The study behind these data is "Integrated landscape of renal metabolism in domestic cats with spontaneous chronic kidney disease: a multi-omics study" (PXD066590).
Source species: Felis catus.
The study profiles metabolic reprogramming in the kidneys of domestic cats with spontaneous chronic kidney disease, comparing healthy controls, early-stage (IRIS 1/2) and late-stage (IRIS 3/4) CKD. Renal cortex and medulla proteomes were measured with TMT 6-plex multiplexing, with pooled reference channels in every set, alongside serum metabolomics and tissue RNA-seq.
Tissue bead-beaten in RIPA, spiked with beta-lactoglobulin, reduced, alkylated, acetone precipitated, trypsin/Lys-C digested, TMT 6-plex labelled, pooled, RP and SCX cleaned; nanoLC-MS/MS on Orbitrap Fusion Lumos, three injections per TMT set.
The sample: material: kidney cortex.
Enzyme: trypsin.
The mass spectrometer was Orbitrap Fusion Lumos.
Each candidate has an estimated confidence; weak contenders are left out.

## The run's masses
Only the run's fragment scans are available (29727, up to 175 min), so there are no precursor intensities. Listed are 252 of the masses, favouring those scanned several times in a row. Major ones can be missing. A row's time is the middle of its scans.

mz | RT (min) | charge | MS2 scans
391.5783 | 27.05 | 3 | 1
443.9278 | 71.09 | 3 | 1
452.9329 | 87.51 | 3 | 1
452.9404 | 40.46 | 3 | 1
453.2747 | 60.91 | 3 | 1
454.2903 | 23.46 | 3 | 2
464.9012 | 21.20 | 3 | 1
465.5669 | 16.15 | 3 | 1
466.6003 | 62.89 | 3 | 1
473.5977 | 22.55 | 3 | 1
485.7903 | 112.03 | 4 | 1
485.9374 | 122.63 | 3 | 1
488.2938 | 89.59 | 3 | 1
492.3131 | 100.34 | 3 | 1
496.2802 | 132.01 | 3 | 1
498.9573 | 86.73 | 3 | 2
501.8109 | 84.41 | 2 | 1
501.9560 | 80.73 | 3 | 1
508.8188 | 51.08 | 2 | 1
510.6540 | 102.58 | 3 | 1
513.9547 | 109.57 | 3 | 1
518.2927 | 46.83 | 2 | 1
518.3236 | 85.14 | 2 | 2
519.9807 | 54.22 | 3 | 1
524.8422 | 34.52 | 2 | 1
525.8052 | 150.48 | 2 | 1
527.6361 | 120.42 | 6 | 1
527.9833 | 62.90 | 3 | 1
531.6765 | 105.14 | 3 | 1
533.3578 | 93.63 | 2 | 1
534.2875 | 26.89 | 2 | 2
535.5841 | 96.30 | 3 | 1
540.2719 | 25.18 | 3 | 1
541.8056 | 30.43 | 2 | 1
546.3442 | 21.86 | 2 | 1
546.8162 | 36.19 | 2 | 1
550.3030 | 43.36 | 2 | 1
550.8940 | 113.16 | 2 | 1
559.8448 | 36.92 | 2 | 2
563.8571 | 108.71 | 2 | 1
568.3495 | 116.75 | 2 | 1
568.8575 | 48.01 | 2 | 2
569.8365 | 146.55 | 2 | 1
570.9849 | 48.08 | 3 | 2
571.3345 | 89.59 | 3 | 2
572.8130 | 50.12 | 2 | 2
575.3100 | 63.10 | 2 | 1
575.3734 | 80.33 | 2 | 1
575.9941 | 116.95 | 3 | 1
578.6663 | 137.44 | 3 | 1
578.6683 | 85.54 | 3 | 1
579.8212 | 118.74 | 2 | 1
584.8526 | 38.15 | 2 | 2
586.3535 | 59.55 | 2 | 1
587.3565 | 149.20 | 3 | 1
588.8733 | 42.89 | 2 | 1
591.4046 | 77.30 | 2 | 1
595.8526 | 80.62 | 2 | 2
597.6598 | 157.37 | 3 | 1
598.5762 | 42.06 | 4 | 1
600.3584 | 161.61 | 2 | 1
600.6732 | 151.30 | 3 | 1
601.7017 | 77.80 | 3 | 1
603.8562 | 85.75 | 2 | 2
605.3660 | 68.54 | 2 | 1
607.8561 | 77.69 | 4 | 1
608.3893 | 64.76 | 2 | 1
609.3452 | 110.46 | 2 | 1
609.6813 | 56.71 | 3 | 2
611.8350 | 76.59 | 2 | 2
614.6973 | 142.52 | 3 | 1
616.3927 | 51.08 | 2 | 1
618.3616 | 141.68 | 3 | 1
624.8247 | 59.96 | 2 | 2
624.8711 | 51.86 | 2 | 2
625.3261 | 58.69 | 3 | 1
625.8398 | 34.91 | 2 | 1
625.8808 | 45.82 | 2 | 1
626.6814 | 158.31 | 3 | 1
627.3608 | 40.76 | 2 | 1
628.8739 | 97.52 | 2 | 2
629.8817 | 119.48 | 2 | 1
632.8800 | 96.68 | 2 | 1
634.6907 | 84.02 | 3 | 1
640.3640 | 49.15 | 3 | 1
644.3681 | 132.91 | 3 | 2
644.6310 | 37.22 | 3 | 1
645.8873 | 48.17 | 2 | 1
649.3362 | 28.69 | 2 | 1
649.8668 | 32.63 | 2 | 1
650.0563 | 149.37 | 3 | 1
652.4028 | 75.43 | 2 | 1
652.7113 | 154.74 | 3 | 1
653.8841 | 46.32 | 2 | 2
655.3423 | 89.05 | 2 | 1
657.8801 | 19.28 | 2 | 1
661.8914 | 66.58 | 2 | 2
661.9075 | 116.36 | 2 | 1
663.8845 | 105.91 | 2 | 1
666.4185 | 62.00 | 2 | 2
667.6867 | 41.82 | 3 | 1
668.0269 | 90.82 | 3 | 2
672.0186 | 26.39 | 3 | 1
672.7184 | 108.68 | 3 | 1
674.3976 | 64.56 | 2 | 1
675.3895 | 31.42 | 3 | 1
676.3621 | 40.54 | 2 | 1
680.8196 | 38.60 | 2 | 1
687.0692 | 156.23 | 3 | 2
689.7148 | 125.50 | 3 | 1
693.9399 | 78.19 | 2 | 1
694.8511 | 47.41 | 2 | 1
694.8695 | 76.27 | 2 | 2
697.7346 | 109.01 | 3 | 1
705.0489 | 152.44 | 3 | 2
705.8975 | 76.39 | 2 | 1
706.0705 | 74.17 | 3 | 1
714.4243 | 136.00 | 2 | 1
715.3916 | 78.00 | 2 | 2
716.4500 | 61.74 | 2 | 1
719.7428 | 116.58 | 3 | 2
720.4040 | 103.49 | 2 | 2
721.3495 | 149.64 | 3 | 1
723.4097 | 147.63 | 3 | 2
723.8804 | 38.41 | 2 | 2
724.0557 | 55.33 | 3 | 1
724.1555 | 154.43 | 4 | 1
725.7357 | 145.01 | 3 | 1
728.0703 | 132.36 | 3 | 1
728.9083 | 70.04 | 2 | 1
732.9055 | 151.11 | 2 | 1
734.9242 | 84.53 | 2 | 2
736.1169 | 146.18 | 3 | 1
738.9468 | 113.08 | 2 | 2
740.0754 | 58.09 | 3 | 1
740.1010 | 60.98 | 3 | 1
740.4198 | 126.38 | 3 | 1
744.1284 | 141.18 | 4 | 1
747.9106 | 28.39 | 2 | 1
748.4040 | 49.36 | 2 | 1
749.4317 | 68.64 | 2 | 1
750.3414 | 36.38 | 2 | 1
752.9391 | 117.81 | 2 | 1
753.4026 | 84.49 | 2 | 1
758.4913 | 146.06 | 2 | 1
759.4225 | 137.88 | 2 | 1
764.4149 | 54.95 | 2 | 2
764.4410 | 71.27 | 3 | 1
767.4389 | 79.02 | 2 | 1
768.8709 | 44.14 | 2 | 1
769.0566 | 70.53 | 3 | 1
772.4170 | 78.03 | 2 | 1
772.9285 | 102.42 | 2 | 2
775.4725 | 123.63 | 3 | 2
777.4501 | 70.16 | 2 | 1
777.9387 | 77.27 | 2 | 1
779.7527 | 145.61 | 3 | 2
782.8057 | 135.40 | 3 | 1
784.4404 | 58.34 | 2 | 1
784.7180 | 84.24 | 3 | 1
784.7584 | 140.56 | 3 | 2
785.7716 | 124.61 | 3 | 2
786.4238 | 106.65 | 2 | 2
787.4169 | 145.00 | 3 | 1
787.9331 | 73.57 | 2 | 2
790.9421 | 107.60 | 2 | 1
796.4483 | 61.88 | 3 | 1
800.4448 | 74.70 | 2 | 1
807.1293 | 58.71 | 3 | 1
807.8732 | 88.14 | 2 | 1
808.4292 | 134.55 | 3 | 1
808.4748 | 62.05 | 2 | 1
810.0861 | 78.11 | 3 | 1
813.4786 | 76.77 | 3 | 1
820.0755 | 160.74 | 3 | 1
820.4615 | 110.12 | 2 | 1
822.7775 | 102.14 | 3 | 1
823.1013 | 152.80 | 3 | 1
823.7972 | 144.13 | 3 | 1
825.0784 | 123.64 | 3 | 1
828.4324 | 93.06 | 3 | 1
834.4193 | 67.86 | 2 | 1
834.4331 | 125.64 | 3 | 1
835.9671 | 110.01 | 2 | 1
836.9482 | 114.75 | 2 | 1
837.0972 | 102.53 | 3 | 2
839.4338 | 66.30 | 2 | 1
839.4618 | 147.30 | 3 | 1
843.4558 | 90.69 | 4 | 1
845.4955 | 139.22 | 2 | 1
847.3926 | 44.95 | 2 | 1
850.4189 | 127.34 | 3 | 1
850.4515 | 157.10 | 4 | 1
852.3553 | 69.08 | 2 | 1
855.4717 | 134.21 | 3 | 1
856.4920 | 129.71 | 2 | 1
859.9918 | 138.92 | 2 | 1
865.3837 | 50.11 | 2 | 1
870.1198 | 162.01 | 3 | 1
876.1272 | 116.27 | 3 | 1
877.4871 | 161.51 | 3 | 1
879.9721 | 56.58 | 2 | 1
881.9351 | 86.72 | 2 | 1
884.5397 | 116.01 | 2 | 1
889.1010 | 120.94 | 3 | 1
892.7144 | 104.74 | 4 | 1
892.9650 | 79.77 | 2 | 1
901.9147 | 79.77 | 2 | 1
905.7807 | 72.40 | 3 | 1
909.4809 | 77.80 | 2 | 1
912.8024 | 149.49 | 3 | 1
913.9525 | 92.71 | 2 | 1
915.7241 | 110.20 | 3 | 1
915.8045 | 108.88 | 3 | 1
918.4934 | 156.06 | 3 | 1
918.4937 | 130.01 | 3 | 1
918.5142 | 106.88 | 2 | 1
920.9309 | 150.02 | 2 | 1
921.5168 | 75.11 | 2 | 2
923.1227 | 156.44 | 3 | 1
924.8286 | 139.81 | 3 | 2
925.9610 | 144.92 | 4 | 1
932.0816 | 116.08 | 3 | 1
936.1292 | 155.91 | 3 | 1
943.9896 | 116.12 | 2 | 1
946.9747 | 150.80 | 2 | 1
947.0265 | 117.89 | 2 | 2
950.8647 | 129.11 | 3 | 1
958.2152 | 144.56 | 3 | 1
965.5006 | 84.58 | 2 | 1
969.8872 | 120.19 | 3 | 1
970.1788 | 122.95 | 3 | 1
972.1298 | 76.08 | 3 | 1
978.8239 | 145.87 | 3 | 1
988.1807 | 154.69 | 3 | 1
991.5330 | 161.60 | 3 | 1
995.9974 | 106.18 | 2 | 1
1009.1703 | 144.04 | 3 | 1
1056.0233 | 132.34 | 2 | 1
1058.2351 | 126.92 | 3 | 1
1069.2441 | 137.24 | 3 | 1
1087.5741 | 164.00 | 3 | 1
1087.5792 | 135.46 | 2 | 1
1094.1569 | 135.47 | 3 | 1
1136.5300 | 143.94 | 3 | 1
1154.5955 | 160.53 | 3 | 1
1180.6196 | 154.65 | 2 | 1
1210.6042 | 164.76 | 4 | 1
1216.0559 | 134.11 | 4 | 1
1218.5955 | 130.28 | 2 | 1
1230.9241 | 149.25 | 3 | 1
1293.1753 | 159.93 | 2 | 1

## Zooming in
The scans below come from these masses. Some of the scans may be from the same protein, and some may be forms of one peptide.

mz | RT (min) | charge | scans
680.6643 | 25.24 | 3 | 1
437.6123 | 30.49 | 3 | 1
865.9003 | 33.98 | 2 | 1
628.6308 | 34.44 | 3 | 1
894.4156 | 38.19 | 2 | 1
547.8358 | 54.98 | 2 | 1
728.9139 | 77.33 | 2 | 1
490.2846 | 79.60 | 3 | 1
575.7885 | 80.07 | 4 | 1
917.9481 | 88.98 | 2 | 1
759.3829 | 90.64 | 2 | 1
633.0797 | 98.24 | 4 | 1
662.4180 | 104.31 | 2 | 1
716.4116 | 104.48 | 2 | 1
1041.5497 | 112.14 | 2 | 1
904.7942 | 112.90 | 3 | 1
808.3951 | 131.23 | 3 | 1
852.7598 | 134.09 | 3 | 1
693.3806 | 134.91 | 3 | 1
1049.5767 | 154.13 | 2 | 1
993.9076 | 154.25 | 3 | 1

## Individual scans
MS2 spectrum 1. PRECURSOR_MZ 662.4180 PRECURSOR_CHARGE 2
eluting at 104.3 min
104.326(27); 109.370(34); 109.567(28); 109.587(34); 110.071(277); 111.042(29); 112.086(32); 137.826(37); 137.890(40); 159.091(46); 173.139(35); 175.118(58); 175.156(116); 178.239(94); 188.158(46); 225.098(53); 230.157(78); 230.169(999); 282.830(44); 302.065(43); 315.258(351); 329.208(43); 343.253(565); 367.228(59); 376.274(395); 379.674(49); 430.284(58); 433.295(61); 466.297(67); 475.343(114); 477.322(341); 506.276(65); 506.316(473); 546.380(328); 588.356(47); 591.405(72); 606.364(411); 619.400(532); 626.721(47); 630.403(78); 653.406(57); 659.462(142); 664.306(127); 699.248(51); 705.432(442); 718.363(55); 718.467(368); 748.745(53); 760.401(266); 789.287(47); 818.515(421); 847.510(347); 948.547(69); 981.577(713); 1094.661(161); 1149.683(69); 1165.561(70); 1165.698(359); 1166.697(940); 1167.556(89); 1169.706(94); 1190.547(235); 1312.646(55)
Peaks accounted for:
mz,ion
376.274,y1
477.322,y2
606.364,y3
705.432,y4
818.515,y5
981.577,y6
343.253,b1
506.316,b2
619.400,b3
718.467,b4
847.510,b5
588.356,y3-H2O
315.258,a1
591.405,a3
653.406,precursor-H2O++
230.169,whole tag
Rank 1: [+229.1629]-LYLVETK[+229.1629]
Certainty: confident
Source protein: EGF-like domain-containing protein (LRP2, A0ABI8A380)
Another precursor seems to contribute: [+229.1629]-SLTNDWEDHLAVK[+229.1629], 3+, precursor 662.69. Ions: b2 430.284, y2 475.343, y3 546.380, y4 659.462, b5 760.401, b8 1190.547

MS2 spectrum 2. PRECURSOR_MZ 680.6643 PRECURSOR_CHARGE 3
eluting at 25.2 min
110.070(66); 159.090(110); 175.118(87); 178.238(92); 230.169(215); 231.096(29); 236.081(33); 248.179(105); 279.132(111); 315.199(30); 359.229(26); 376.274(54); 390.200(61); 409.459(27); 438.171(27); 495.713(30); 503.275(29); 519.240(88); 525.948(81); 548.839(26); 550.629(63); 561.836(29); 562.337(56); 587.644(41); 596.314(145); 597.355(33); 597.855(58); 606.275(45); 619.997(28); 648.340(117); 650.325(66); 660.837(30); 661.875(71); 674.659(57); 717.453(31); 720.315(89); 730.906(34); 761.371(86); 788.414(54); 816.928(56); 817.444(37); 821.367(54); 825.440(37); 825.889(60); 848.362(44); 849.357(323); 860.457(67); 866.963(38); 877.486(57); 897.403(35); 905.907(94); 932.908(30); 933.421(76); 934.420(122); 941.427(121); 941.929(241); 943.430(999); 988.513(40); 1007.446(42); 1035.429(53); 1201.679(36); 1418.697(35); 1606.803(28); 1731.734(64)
Peaks accounted for:
mz,ion
175.118,y1
717.453,y4
359.229,y4++
877.486,y5
503.275,y6++
596.314,y7++
660.837,y8++
761.371,y10++
825.889,y11++
390.200,b1
519.240,b2
606.275,b3
720.315,b4
849.357,b5
1035.429,b6
933.421,b11++
315.199,y3-NH3++
860.457,y5-NH3
988.513,y6-NH3
821.367,a5
1007.446,a6
674.659,precursor-H2O+++
159.090,immonium W
230.169,whole tag
Rank 1: [+229.1629]-C[+57.0215]ESNEWQC[+57.0215]ANK[+229.1629]R
Certainty: confident
Source protein: EGF-like domain-containing protein (LRP2, A0ABI8A380)

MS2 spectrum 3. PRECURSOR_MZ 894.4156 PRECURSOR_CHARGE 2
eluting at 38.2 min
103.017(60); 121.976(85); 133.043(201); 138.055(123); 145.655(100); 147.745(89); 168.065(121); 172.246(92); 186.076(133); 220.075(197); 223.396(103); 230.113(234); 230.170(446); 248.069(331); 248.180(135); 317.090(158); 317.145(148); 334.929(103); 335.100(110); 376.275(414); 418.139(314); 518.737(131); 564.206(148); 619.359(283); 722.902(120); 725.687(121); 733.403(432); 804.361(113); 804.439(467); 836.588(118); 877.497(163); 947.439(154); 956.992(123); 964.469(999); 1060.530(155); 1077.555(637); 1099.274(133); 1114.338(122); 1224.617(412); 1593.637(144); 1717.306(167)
Peaks accounted for:
mz,ion
376.275,y1
619.359,y3
733.403,y4
804.439,y5
964.469,y6
1077.555,y7
1224.617,y8
248.069,b2
335.100,b3
564.206,b5
947.439,y6-NH3
1060.530,y7-NH3
317.090,b3-H2O
418.139,b4-H2O
133.043,a1
220.075,a2
230.113,TQ internal
317.145,STQ internal
230.170,whole tag
Rank 1: C[+57.0215]SSTQFLC[+57.0215]ANNEK[+229.1629]
Certainty: confident
Source protein: EGF-like domain-containing protein (LRP2, A0ABI8A380)

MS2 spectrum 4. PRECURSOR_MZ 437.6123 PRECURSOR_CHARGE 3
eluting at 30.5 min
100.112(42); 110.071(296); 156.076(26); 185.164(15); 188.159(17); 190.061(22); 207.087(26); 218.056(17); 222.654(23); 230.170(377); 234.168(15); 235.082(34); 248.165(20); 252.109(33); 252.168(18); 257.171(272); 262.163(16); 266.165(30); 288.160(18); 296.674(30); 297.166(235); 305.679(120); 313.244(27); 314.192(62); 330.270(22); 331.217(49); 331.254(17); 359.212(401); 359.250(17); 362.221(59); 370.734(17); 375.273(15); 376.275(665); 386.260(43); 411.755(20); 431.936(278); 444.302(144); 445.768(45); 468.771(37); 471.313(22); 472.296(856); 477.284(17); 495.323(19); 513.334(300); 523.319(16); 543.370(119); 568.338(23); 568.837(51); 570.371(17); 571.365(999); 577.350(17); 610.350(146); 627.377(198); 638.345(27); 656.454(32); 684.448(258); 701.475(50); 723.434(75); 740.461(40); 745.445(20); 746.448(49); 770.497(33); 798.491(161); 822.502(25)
Peaks accounted for:
mz,ion
376.275,y1
513.334,y2
257.171,y2++
627.377,y3
314.192,y3++
740.461,y4
370.734,y4++
359.212,b1
472.296,b2
571.365,b3
684.448,b4
798.491,b5
359.250,y1-NH3
495.323,y2-H2O
610.350,y3-NH3
305.679,y3-NH3++
723.434,y4-NH3
362.221,y4-NH3++
822.502,y5-NH3
411.755,y5-NH3++
331.217,a1
444.302,a2
543.370,a3
656.454,a4
770.497,a5
431.936,precursor-NH3+++
252.109,NH internal
110.071,immonium H
230.170,whole tag
Rank 1: [+229.1629]-EIVINHK[+229.1629]
Certainty: confident
Source protein: EGF-like domain-containing protein (LRP2, A0ABI8A380)

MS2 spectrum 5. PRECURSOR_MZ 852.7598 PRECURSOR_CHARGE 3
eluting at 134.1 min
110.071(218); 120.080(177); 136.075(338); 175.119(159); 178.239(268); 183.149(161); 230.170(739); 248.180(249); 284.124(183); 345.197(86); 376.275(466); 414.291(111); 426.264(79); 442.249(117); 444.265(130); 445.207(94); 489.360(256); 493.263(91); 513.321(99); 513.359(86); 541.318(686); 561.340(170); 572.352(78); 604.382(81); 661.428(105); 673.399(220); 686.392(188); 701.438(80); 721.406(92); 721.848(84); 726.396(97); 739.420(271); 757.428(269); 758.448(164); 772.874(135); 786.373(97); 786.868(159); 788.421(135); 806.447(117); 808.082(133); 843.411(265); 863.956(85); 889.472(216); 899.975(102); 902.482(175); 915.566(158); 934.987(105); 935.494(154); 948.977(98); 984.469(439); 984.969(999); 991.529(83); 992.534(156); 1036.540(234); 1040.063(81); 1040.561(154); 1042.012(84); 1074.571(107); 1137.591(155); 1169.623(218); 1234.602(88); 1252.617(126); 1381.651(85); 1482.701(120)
Peaks accounted for:
mz,ion
175.119,y1
572.352,y5
673.399,y6
788.421,y7
889.472,y8
1036.540,y9
1137.591,y10
1252.617,y11
1381.651,y12
1482.701,y13
345.197,b1
442.249,b2
541.318,b3
739.420,b5
902.482,b6
1074.571,b8
1234.602,y11-H2O
721.406,b5-H2O
513.321,a3
120.080,immonium F
136.075,immonium Y
230.170,whole tag
Rank 1: [+229.1629]-DPVPTYTATEDTFTDTANLVR
Certainty: confident
Source protein: EGF-like domain-containing protein (LRP2, A0ABI8A380)

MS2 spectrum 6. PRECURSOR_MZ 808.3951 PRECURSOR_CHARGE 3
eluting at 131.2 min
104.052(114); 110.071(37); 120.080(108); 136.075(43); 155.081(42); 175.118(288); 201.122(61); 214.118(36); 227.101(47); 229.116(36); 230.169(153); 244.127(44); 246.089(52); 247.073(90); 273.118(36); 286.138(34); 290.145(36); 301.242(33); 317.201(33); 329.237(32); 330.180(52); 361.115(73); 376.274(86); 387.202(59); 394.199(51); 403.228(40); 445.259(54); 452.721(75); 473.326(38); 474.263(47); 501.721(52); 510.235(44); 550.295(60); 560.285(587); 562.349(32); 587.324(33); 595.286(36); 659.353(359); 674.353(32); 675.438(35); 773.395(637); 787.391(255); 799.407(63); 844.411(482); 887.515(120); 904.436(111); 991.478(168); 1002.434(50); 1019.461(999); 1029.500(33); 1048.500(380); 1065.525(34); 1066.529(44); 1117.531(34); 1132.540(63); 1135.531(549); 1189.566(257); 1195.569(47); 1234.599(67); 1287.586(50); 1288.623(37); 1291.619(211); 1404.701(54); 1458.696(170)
Peaks accounted for:
mz,ion
175.118,y1
290.145,y2
403.228,y3
474.263,y4
787.391,y7
394.199,y7++
844.411,y8
991.478,y9
1048.500,y10
1135.531,y11
1234.599,y12
1291.619,y13
1404.701,y14
317.201,b1
445.259,b3
560.285,b4
659.353,b5
773.395,b6
904.436,b7
1019.461,b8
1132.540,b9
1189.566,b10
1288.623,b11
273.118,y2-NH3
1117.531,y11-H2O
1002.434,b8-NH3
155.081,GP internal
201.122,DI-CO internal
214.118,VN internal
227.101,PE internal
229.116,DI internal
244.127,GVS internal
246.089,NM internal
247.073,MD internal
286.138,ADV internal
361.115,NMD internal
104.052,immonium M
120.080,immonium F
230.169,whole tag
Rank 1: [+229.1629]-SGADVNMDIGVSGFGPESAIDR
Certainty: confident
Source protein: EGF-like domain-containing protein (LRP2, A0ABI8A380)

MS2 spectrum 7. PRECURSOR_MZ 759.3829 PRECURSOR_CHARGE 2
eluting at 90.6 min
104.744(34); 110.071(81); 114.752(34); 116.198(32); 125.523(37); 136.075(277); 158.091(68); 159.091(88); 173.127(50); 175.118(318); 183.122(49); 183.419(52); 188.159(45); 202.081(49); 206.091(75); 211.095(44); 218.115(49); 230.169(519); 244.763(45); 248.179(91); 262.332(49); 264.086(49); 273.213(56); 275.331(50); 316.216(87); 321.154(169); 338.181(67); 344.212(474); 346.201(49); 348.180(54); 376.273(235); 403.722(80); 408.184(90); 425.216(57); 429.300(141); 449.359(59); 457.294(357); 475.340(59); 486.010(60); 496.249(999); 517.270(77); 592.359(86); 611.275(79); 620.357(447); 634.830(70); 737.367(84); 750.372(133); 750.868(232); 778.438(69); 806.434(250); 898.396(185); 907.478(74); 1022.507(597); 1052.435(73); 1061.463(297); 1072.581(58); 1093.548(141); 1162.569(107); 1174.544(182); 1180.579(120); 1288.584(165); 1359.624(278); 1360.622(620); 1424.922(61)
Peaks accounted for:
mz,ion
175.118,y1
338.181,y2
425.216,y3
496.249,y4
611.275,y5
898.396,y7
1061.463,y8
1174.544,y9
344.212,b1
457.294,b2
620.357,b3
806.434,b4
907.478,b5
1022.507,b6
1093.548,b7
1180.579,b8
158.091,y1-NH3
321.154,y2-NH3
408.184,y3-NH3
1162.569,b8-H2O
316.216,a1
429.300,a2
592.359,a3
778.438,a4
750.372,precursor-H2O++
750.868,precursor-NH3++
136.075,immonium Y
159.091,immonium W
230.169,whole tag
Rank 1: [+229.1629]-NLYWTDASYR
Certainty: confident
Source protein: EGF-like domain-containing protein (LRP2, A0ABI8A380)

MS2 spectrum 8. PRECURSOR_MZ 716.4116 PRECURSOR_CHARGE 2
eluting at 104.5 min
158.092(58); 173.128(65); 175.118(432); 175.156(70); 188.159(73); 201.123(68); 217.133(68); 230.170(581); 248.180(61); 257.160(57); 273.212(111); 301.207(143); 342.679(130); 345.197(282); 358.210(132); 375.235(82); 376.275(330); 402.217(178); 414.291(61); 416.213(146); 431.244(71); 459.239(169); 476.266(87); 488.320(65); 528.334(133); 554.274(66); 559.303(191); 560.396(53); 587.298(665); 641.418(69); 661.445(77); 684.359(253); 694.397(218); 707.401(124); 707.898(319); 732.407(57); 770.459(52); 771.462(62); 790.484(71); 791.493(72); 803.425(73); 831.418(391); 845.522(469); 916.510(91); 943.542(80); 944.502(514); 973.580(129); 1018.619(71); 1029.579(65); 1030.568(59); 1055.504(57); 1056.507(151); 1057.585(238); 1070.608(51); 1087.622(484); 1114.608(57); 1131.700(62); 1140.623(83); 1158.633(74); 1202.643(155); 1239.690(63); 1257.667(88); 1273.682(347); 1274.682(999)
Peaks accounted for:
mz,ion
175.118,y1
375.235,y3
488.320,y4
301.207,y5++
845.522,y7
973.580,y8
1087.622,y9
345.197,b1
459.239,b2
587.298,b3
831.418,b5
944.502,b6
1057.585,b7
1158.633,b8
158.092,y1-NH3
257.160,y2-NH3
358.210,y3-NH3
1140.623,b8-H2O
1239.690,b9-H2O
431.244,a2
559.303,a3
803.425,a5
916.510,a6
707.401,precursor-H2O++
707.898,precursor-NH3++
173.128,TV-CO internal
201.123,TV internal
230.170,whole tag
Rank 1: [+229.1629]-DNQPFLITVR
Certainty: confident
Source protein: EGF-like domain-containing protein (LRP2, A0ABI8A380)

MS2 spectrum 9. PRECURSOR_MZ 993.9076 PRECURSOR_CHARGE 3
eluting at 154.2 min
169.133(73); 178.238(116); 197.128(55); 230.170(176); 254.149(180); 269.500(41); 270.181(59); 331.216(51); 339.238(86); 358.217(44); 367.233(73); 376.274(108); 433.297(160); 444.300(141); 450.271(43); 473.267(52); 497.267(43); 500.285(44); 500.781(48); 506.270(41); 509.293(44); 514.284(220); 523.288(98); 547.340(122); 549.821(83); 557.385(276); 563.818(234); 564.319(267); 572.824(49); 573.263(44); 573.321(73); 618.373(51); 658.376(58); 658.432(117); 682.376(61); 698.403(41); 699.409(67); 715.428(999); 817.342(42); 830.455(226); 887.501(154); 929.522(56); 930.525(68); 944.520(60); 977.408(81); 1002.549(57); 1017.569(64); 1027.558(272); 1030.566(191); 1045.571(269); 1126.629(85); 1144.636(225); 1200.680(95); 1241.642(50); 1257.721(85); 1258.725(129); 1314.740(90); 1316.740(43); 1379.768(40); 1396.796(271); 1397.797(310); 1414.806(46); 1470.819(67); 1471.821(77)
Peaks accounted for:
mz,ion
376.274,y1
433.297,y2
547.340,y3
618.373,y4
715.428,y5
358.217,y5++
830.455,y6
929.522,y7
1030.566,y8
1200.680,y10
1396.796,y12
331.216,b1
444.300,b2
557.385,b3
658.432,b4
887.501,b6
944.520,b7
1045.571,b8
1144.636,b9
1257.721,b10
1314.740,b11
1470.819,b13
698.403,y5-NH3
563.818,y9-NH3++
1379.768,y12-NH3
1316.740,y25-NH3++
1027.558,b8-H2O
1126.629,b9-H2O
1017.569,a8
169.133,PV-CO internal
197.128,PV internal
254.149,PVG internal
270.181,VLG internal
367.233,VGIP internal
230.170,whole tag
564.319,y9-NH3++ iso1
1258.725,b10 iso1
1397.797,y12 iso1
1471.821,b13 iso1
Rank 1: [+229.1629]-TLITNDGTVLGVGIPVGITVDPANGK[+229.1629]
Certainty: confident
Source protein: EGF-like domain-containing protein (LRP2, A0ABI8A380)

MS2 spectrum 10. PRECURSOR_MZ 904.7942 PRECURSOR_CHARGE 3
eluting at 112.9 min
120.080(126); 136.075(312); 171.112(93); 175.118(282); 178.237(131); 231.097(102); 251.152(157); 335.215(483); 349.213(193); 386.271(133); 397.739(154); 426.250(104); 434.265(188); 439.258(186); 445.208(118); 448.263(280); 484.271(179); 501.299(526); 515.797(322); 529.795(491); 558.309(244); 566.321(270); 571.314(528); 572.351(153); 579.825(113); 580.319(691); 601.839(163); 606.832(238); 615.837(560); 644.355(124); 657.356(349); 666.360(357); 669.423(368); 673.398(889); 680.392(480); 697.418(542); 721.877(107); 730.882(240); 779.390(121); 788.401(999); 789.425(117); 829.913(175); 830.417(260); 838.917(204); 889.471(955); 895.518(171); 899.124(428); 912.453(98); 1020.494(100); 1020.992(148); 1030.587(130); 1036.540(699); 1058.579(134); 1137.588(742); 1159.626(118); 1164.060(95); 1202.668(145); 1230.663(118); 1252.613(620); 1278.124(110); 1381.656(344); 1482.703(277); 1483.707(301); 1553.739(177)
Compared with scan 5, this peptide measures about 156.10 Da heavier. The peaks in common include that scan's y5, y6, y8, y9, y10, y11, y12 and y13. Moved by the same mass: scan 5's b1 to 501.299 (b2 here), b3 to 697.418 (b4 here), b5 to 895.518 (b6 here), b6 to 1058.579 (b7 here), b8 to 1230.663 (b9 here).
Peaks accounted for:
mz,ion
175.118,y1
572.351,y5
673.398,y6
889.471,y8
1036.540,y9
1137.588,y10
1252.613,y11
1381.656,y12
1482.703,y13
1553.739,y14
1164.060,y21++
386.271,b1
501.299,b2
251.152,b2++
697.418,b4
349.213,b4++
397.739,b5++
895.518,b6
448.263,b6++
1058.579,b7
529.795,b7++
1159.626,b8
580.319,b8++
1230.663,b9
615.837,b9++
666.360,b10++
730.882,b11++
788.401,b12++
838.917,b13++
912.453,b14++
1020.494,b16++
484.271,b2-NH3
680.392,b4-NH3
439.258,b6-H2O++
571.314,b8-H2O++
606.832,b9-H2O++
657.356,b10-H2O++
721.877,b11-H2O++
779.390,b12-H2O++
829.913,b13-H2O++
669.423,a4
1030.587,a7
1202.668,a9
899.124,precursor-NH3+++
231.097,TE internal
120.080,immonium F
136.075,immonium Y
830.417,b13-H2O++ iso1
1020.992,b16++ iso1
1483.707,y13 iso1
Rank 1: [+229.1629]-RDPVPTYTATEDTFTDTANLVR
Certainty: confident
Source protein: EGF-like domain-containing protein (LRP2, A0ABI8A380)

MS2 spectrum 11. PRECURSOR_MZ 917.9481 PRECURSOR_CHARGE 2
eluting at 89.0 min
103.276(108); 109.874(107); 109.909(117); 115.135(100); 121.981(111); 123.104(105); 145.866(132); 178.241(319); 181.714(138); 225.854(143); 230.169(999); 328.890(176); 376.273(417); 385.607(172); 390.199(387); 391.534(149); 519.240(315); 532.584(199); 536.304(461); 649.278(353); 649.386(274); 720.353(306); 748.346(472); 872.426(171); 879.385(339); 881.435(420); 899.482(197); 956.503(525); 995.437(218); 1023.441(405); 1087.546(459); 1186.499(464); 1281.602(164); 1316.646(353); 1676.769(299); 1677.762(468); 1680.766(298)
Peaks accounted for:
mz,ion
376.273,y1
536.304,y2
649.386,y3
899.482,y5
956.503,y6
1316.646,y9
390.199,b1
519.240,b2
879.385,b5
1023.441,b7
1186.499,b8
995.437,a7
230.169,whole tag
Rank 1: [+229.1629]-C[+57.0215]ENVM[+15.9949]GSYIC[+57.0215]K[+229.1629]
Certainty: confident
Source protein: EGF-like domain-containing protein (LRP2, A0ABI8A380)

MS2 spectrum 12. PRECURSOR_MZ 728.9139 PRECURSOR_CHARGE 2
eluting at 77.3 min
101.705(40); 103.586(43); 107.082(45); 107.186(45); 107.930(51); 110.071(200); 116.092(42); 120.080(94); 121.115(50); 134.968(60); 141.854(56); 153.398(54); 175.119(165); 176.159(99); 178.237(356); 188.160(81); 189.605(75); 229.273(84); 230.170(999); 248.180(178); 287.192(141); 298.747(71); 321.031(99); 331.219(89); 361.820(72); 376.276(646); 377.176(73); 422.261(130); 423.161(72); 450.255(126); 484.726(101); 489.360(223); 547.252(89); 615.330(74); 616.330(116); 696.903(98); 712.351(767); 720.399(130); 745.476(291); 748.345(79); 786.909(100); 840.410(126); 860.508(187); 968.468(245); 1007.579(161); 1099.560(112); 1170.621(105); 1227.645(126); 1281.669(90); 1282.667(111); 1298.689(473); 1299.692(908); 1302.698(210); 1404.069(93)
Peaks accounted for:
mz,ion
376.276,y1
489.360,y2
745.476,y4
860.508,y5
1007.579,y6
287.192,b1
450.255,b2
712.351,b4
840.410,b5
968.468,b6
422.261,a2
720.399,precursor-NH3++
120.080,immonium F
230.170,whole tag
Rank 1: [+229.1629]-GYFDQQLK[+229.1629]
Certainty: confident
Source protein: Large ribosomal subunit protein mL49 (A0ABI7ZRE6)

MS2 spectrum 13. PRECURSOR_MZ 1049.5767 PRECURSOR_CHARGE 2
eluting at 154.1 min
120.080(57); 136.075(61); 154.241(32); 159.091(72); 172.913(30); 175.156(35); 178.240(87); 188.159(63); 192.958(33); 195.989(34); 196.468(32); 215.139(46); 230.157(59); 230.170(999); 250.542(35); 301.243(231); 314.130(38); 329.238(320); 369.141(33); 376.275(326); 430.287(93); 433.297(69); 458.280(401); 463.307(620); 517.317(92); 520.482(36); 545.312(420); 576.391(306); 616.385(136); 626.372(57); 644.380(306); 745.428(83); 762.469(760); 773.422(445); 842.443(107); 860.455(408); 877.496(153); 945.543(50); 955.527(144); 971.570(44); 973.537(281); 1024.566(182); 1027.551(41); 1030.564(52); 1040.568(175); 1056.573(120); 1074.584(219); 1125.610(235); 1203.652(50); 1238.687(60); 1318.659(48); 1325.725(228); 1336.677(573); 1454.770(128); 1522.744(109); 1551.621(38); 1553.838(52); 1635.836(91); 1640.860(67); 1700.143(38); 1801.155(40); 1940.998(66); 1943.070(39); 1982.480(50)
Peaks accounted for:
mz,ion
376.275,y1
463.307,y2
576.391,y3
762.469,y4
877.496,y5
1024.566,y6
1125.610,y7
1238.687,y8
1325.725,y9
1454.770,y10
1553.838,y11
1640.860,y12
329.238,b1
458.280,b2
545.312,b3
644.380,b4
773.422,b5
860.455,b6
973.537,b7
1074.584,b8
1336.677,b10
1635.836,b12
626.372,b4-H2O
842.443,b6-H2O
955.527,b7-H2O
1056.573,b8-H2O
1203.652,b9-H2O
1318.659,b10-H2O
301.243,a1
430.287,a2
517.317,a3
616.385,a4
745.428,a5
945.543,a7
1040.568,precursor-H2O++
215.139,LT internal
120.080,immonium F
159.091,immonium W
230.170,whole tag
Rank 1: [+229.1629]-VESVESLTFDWISK[+229.1629]
Certainty: confident
Source protein: EGF-like domain-containing protein (LRP2, A0ABI8A380)

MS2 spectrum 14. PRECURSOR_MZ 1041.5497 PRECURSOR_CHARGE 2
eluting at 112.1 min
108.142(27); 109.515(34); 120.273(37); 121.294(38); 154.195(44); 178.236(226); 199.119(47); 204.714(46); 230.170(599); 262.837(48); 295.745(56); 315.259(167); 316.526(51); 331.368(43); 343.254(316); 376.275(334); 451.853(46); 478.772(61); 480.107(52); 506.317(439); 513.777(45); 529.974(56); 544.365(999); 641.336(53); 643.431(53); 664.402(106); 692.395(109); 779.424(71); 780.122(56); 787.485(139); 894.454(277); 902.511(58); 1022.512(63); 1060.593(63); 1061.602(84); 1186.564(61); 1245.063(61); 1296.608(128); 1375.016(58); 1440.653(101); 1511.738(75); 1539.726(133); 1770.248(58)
Peaks accounted for:
mz,ion
376.275,y1
544.365,y3
643.431,y4
787.485,y6
902.511,y7
343.254,b1
506.317,b2
692.395,b3
779.424,b4
894.454,b5
1022.512,b6
315.259,a1
664.402,a3
230.170,whole tag
Rank 1: [+229.1629]-LYWSDQGTDSGVPAK[+229.1629]
Certainty: confident
Source protein: EGF-like domain-containing protein (LRP2, A0ABI8A380)

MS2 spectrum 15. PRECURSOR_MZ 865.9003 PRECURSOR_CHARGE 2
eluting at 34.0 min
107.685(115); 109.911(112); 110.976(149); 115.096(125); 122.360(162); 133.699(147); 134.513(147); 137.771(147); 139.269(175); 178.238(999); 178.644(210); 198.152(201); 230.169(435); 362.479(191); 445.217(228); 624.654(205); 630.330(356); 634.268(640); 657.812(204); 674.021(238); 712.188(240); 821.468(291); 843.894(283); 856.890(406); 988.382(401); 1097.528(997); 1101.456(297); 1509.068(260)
Peaks accounted for:
mz,ion
630.330,y5
1097.528,y9
634.268,b3
988.382,b6
1101.456,b7
445.217,y3-NH3
856.890,precursor-H2O++
230.169,whole tag
Rank 1: [+229.1629]-C[+57.0215]EDGHC[+57.0215]IPATWR
Certainty: fairly confident
Source protein: EGF-like domain-containing protein (LRP2, A0ABI8A380)

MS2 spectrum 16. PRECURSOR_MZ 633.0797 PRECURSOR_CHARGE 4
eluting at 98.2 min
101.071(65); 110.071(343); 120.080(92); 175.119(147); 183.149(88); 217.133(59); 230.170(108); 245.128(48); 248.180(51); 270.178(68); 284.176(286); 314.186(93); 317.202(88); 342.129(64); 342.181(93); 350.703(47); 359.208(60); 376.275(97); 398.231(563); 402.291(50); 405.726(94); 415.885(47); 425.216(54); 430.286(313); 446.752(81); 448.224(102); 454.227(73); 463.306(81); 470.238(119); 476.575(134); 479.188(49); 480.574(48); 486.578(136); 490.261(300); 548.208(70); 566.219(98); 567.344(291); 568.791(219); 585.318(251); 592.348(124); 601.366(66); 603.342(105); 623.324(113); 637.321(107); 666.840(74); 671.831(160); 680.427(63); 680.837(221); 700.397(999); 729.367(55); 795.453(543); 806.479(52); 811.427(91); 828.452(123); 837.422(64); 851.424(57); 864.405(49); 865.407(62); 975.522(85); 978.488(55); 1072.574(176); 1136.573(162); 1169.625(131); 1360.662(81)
Peaks accounted for:
mz,ion
175.119,y1
490.261,y4
603.342,y5
700.397,y6
350.703,y6++
828.452,y7
975.522,y8
1072.574,y9
1169.625,y10
585.318,y10++
317.202,b1
430.286,b2
567.344,b3
284.176,b3++
680.427,b4
795.453,b5
398.231,b5++
446.752,b6++
1136.573,b8
568.791,b8++
637.321,b9++
425.216,b9+++
1360.662,b10
680.837,b10++
454.227,b10+++
729.367,b11++
486.578,b11+++
851.424,b13++
811.427,y7-NH3
405.726,y7-H2O++
671.831,b10-H2O++
402.291,a2
217.133,PF-CO internal
245.128,PF internal
342.129,DPE internal
342.181,PPF internal
470.238,PPFQ internal
479.188,PEDH internal
566.219,PEDHS internal
101.071,immonium Q
110.071,immonium H
120.080,immonium F
230.170,whole tag
Rank 1: [+229.1629]-SLHLDPEDHSPPFQPISVER
Certainty: confident
Source protein: EGF-like domain-containing protein (LRP2, A0ABI8A380)

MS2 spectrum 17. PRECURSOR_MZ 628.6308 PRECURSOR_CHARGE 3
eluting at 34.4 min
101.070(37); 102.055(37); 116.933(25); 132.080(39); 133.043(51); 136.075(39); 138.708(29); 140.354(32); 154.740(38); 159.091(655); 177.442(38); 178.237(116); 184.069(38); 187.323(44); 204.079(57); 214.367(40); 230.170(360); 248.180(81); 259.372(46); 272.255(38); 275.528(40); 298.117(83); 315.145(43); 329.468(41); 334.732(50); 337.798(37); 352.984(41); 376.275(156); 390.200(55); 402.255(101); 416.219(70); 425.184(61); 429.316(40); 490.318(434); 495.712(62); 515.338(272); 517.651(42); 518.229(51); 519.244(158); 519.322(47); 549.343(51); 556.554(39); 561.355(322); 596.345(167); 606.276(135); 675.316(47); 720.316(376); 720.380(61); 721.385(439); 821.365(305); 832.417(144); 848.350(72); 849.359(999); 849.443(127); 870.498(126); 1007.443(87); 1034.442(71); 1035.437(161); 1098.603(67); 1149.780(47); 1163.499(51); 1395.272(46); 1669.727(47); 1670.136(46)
Compared with scan 2, this peptide measures about 156.10 Da lighter. Shared peaks include scan 2's b1, b2, b3, b4, b5 and b6. Moved by the same mass: scan 2's y4 to 561.355 (y3 here), y5 to 721.385 (y4 here).
Peaks accounted for:
mz,ion
376.275,y1
490.318,y2
561.355,y3
721.385,y4
849.443,y5
390.200,b1
519.244,b2
606.276,b3
720.316,b4
849.359,b5
1035.437,b6
1163.499,b7
832.417,y5-NH3
821.365,a5
1007.443,a6
315.145,WQ internal
101.070,immonium Q
102.055,immonium E
133.043,immonium C(cam)
159.091,immonium W
230.170,whole tag
Rank 1: [+229.1629]-C[+57.0215]ESNEWQC[+57.0215]ANK[+229.1629]
Certainty: confident
Source protein: EGF-like domain-containing protein (LRP2, A0ABI8A380)

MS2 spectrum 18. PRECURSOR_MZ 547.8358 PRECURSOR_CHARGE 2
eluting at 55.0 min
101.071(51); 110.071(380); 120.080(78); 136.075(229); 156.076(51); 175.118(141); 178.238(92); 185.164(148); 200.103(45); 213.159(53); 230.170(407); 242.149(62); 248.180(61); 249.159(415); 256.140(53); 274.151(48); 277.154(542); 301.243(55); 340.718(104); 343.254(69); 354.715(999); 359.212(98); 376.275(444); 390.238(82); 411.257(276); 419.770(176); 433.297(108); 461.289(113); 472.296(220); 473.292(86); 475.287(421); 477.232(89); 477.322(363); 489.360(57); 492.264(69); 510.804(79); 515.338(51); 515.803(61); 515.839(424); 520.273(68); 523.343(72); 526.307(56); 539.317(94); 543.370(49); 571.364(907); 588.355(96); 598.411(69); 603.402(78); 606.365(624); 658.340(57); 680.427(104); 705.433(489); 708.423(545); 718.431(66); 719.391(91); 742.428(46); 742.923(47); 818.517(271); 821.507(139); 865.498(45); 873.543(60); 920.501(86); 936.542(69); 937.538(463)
Compared with scan 1, the neutral mass is about 229.16 Da lighter. Recurring here: scan 1's y1, y2, y3, y4 and y5. Moved by the same mass: scan 1's b2 to 277.154, b3 to 390.238.
Peaks accounted for:
mz,ion
376.275,y1
477.322,y2
606.365,y3
705.433,y4
818.517,y5
277.154,b2
390.238,b3
719.391,b6
588.355,y3-H2O
249.159,a2
539.317,precursor-NH3++
136.075,immonium Y
230.170,whole tag
Rank 1: LYLVETK[+229.1629]
Certainty: confident
Source protein: EGF-like domain-containing protein (LRP2, A0ABI8A380)

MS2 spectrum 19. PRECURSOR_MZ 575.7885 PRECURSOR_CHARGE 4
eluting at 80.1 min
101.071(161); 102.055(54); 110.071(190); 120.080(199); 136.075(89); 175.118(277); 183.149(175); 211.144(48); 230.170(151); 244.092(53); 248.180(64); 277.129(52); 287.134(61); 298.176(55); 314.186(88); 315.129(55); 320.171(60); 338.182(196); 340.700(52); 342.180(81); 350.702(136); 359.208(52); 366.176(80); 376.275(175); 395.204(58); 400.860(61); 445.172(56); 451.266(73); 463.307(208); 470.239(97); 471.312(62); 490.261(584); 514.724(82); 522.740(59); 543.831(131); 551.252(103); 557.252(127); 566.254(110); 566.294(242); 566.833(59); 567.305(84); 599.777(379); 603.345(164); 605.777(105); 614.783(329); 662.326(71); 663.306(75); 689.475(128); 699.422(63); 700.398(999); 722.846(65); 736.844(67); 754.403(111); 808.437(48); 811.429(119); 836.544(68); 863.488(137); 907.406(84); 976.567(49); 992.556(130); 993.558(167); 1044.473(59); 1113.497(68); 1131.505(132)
Against scan 16, this peptide measures about 229.16 Da lighter. Shared peaks include scan 16's y1, y4, y5, y6 and y6++. Moved by the same mass, divided by the ion's charge: that scan's b3 to 338.182, b4 to 451.266, b5 to 566.294, b8 to 907.406, b9++ to 522.740.
Peaks accounted for:
mz,ion
175.118,y1
490.261,y4
603.345,y5
700.398,y6
350.702,y6++
338.182,b3
451.266,b4
566.294,b5
907.406,b8
1044.473,b9
522.740,b9++
1131.505,b10
566.254,b10++
614.783,b11++
663.306,b12++
736.844,b13++
287.134,y2-NH3
811.429,y7-NH3
320.171,b3-H2O
1113.497,b10-H2O
557.252,b10-H2O++
605.777,b11-H2O++
183.149,PI-CO internal
211.144,PI internal
298.176,PIS internal
342.180,PPF internal
366.176,HLD internal
470.239,PPFQ internal
101.071,immonium Q
102.055,immonium E
110.071,immonium H
120.080,immonium F
Rank 1: SLHLDPEDHSPPFQPISVER
Certainty: confident
Source protein: EGF-like domain-containing protein (LRP2, A0ABI8A380)

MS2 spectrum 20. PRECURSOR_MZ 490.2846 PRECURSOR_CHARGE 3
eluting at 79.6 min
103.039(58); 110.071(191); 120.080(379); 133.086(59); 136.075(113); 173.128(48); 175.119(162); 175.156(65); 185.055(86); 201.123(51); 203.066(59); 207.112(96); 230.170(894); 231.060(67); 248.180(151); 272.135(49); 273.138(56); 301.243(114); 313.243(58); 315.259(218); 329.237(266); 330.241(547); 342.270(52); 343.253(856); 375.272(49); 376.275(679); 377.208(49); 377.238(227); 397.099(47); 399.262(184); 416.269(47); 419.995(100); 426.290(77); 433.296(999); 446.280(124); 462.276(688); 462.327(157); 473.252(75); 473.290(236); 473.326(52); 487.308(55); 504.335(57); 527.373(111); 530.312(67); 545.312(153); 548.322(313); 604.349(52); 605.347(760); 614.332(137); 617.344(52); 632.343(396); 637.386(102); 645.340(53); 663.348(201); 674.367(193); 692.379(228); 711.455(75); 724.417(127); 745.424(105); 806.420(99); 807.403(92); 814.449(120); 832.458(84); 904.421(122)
Peaks accounted for:
mz,ion
376.275,y1
637.386,y3
724.417,y4
329.237,b1
416.269,b2
545.312,b3
632.343,b4
745.424,b5
832.458,b6
473.290,y2-NH3
614.332,b4-H2O
814.449,b6-H2O
301.243,a1
604.349,a4
120.080,immonium F
230.170,whole tag
Rank 1: [+229.1629]-VSESISFNK[+229.1629]
Certainty: confident
Source protein: AAA+ ATPase domain-containing protein (SPG7, A0ABI7VR25)

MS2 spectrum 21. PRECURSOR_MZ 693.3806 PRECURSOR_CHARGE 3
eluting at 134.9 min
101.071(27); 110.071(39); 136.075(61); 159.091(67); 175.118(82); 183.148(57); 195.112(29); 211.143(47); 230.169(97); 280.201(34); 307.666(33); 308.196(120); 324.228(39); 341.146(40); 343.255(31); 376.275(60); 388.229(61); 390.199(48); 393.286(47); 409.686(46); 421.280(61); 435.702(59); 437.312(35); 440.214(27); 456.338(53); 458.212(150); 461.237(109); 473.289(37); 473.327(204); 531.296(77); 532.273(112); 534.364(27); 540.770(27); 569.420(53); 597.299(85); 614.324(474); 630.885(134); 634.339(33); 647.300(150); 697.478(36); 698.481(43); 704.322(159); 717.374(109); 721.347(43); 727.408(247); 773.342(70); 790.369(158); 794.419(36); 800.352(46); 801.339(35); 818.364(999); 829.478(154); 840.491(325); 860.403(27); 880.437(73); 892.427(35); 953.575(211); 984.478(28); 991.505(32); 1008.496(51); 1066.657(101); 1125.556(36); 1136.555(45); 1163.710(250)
Peaks accounted for:
mz,ion
175.118,y1
388.229,y3
614.324,y5
307.666,y5++
727.408,y6
840.491,y7
953.575,y8
1066.657,y9
1163.710,y10
630.885,y11++
390.199,b1
461.237,b2
532.273,b3
647.300,b4
704.322,b5
818.364,b6
1125.556,b9
597.299,y5-NH3
800.352,b6-H2O
801.339,b6-NH3
790.369,a6
183.148,PL-CO internal
195.112,PP internal
211.143,PL internal
308.196,PPL internal
324.228,PLL internal
341.146,PEN internal
421.280,PPLL internal
437.312,PLLL internal
440.214,PENV internal
534.364,PPLLL internal
230.169,whole tag
Rank 1: [+229.1629]-C[+57.0215]AADGNPPLLLLPENVR
Certainty: confident
Source protein: EGF-like domain-containing protein (LRP2, A0ABI8A380)

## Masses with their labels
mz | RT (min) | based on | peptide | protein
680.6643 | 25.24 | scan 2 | [+229.1629]-C[+57.0215]ESNEWQC[+57.0215]ANK[+229.1629]R | LRP2
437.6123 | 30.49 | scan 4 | [+229.1629]-EIVINHK[+229.1629] | LRP2
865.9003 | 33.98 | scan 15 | [+229.1629]-C[+57.0215]EDGHC[+57.0215]IPATWR | LRP2
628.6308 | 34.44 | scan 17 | [+229.1629]-C[+57.0215]ESNEWQC[+57.0215]ANK[+229.1629] | LRP2
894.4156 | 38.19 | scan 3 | C[+57.0215]SSTQFLC[+57.0215]ANNEK[+229.1629] | LRP2
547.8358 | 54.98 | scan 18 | LYLVETK[+229.1629] | LRP2
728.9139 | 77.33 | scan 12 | [+229.1629]-GYFDQQLK[+229.1629] | Large ribosomal subunit protein mL49 (A0ABI7ZRE6)
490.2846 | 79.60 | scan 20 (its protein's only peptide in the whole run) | [+229.1629]-VSESISFNK[+229.1629] | SPG7 (rests on one peptide)
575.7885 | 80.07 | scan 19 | SLHLDPEDHSPPFQPISVER | LRP2
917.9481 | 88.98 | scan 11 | [+229.1629]-C[+57.0215]ENVM[+15.9949]GSYIC[+57.0215]K[+229.1629] | LRP2
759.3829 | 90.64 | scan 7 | [+229.1629]-NLYWTDASYR | LRP2
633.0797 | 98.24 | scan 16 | [+229.1629]-SLHLDPEDHSPPFQPISVER | LRP2
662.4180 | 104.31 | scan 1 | [+229.1629]-LYLVETK[+229.1629] | LRP2
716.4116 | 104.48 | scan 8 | [+229.1629]-DNQPFLITVR | LRP2
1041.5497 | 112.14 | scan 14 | [+229.1629]-LYWSDQGTDSGVPAK[+229.1629] | LRP2
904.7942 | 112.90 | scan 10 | [+229.1629]-RDPVPTYTATEDTFTDTANLVR | LRP2
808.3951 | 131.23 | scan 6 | [+229.1629]-SGADVNMDIGVSGFGPESAIDR | LRP2
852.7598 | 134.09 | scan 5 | [+229.1629]-DPVPTYTATEDTFTDTANLVR | LRP2
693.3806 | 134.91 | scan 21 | [+229.1629]-C[+57.0215]AADGNPPLLLLPENVR | LRP2
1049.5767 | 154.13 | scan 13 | [+229.1629]-VESVESLTFDWISK[+229.1629] | LRP2
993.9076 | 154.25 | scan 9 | [+229.1629]-TLITNDGTVLGVGIPVGITVDPANGK[+229.1629] | LRP2

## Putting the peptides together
- Scans 1, 2, 3, 4, 5, 6, 7, 8, 9, 10, 11, 13, 14, 15, 16, 17, 18, 19 and 21: 17 peptides of EGF-like domain-containing protein (LRP2, A0ABI8A380). These scans cover residues 35-46, 479-485, 781-804, 1746-1755, 1862-1902, 2401-2420, 3167-3177, 3262-3268, 3512-3524, 3594-3605, 4045-4061, 4478-4499 and 4625-4646 of its 4651 residues.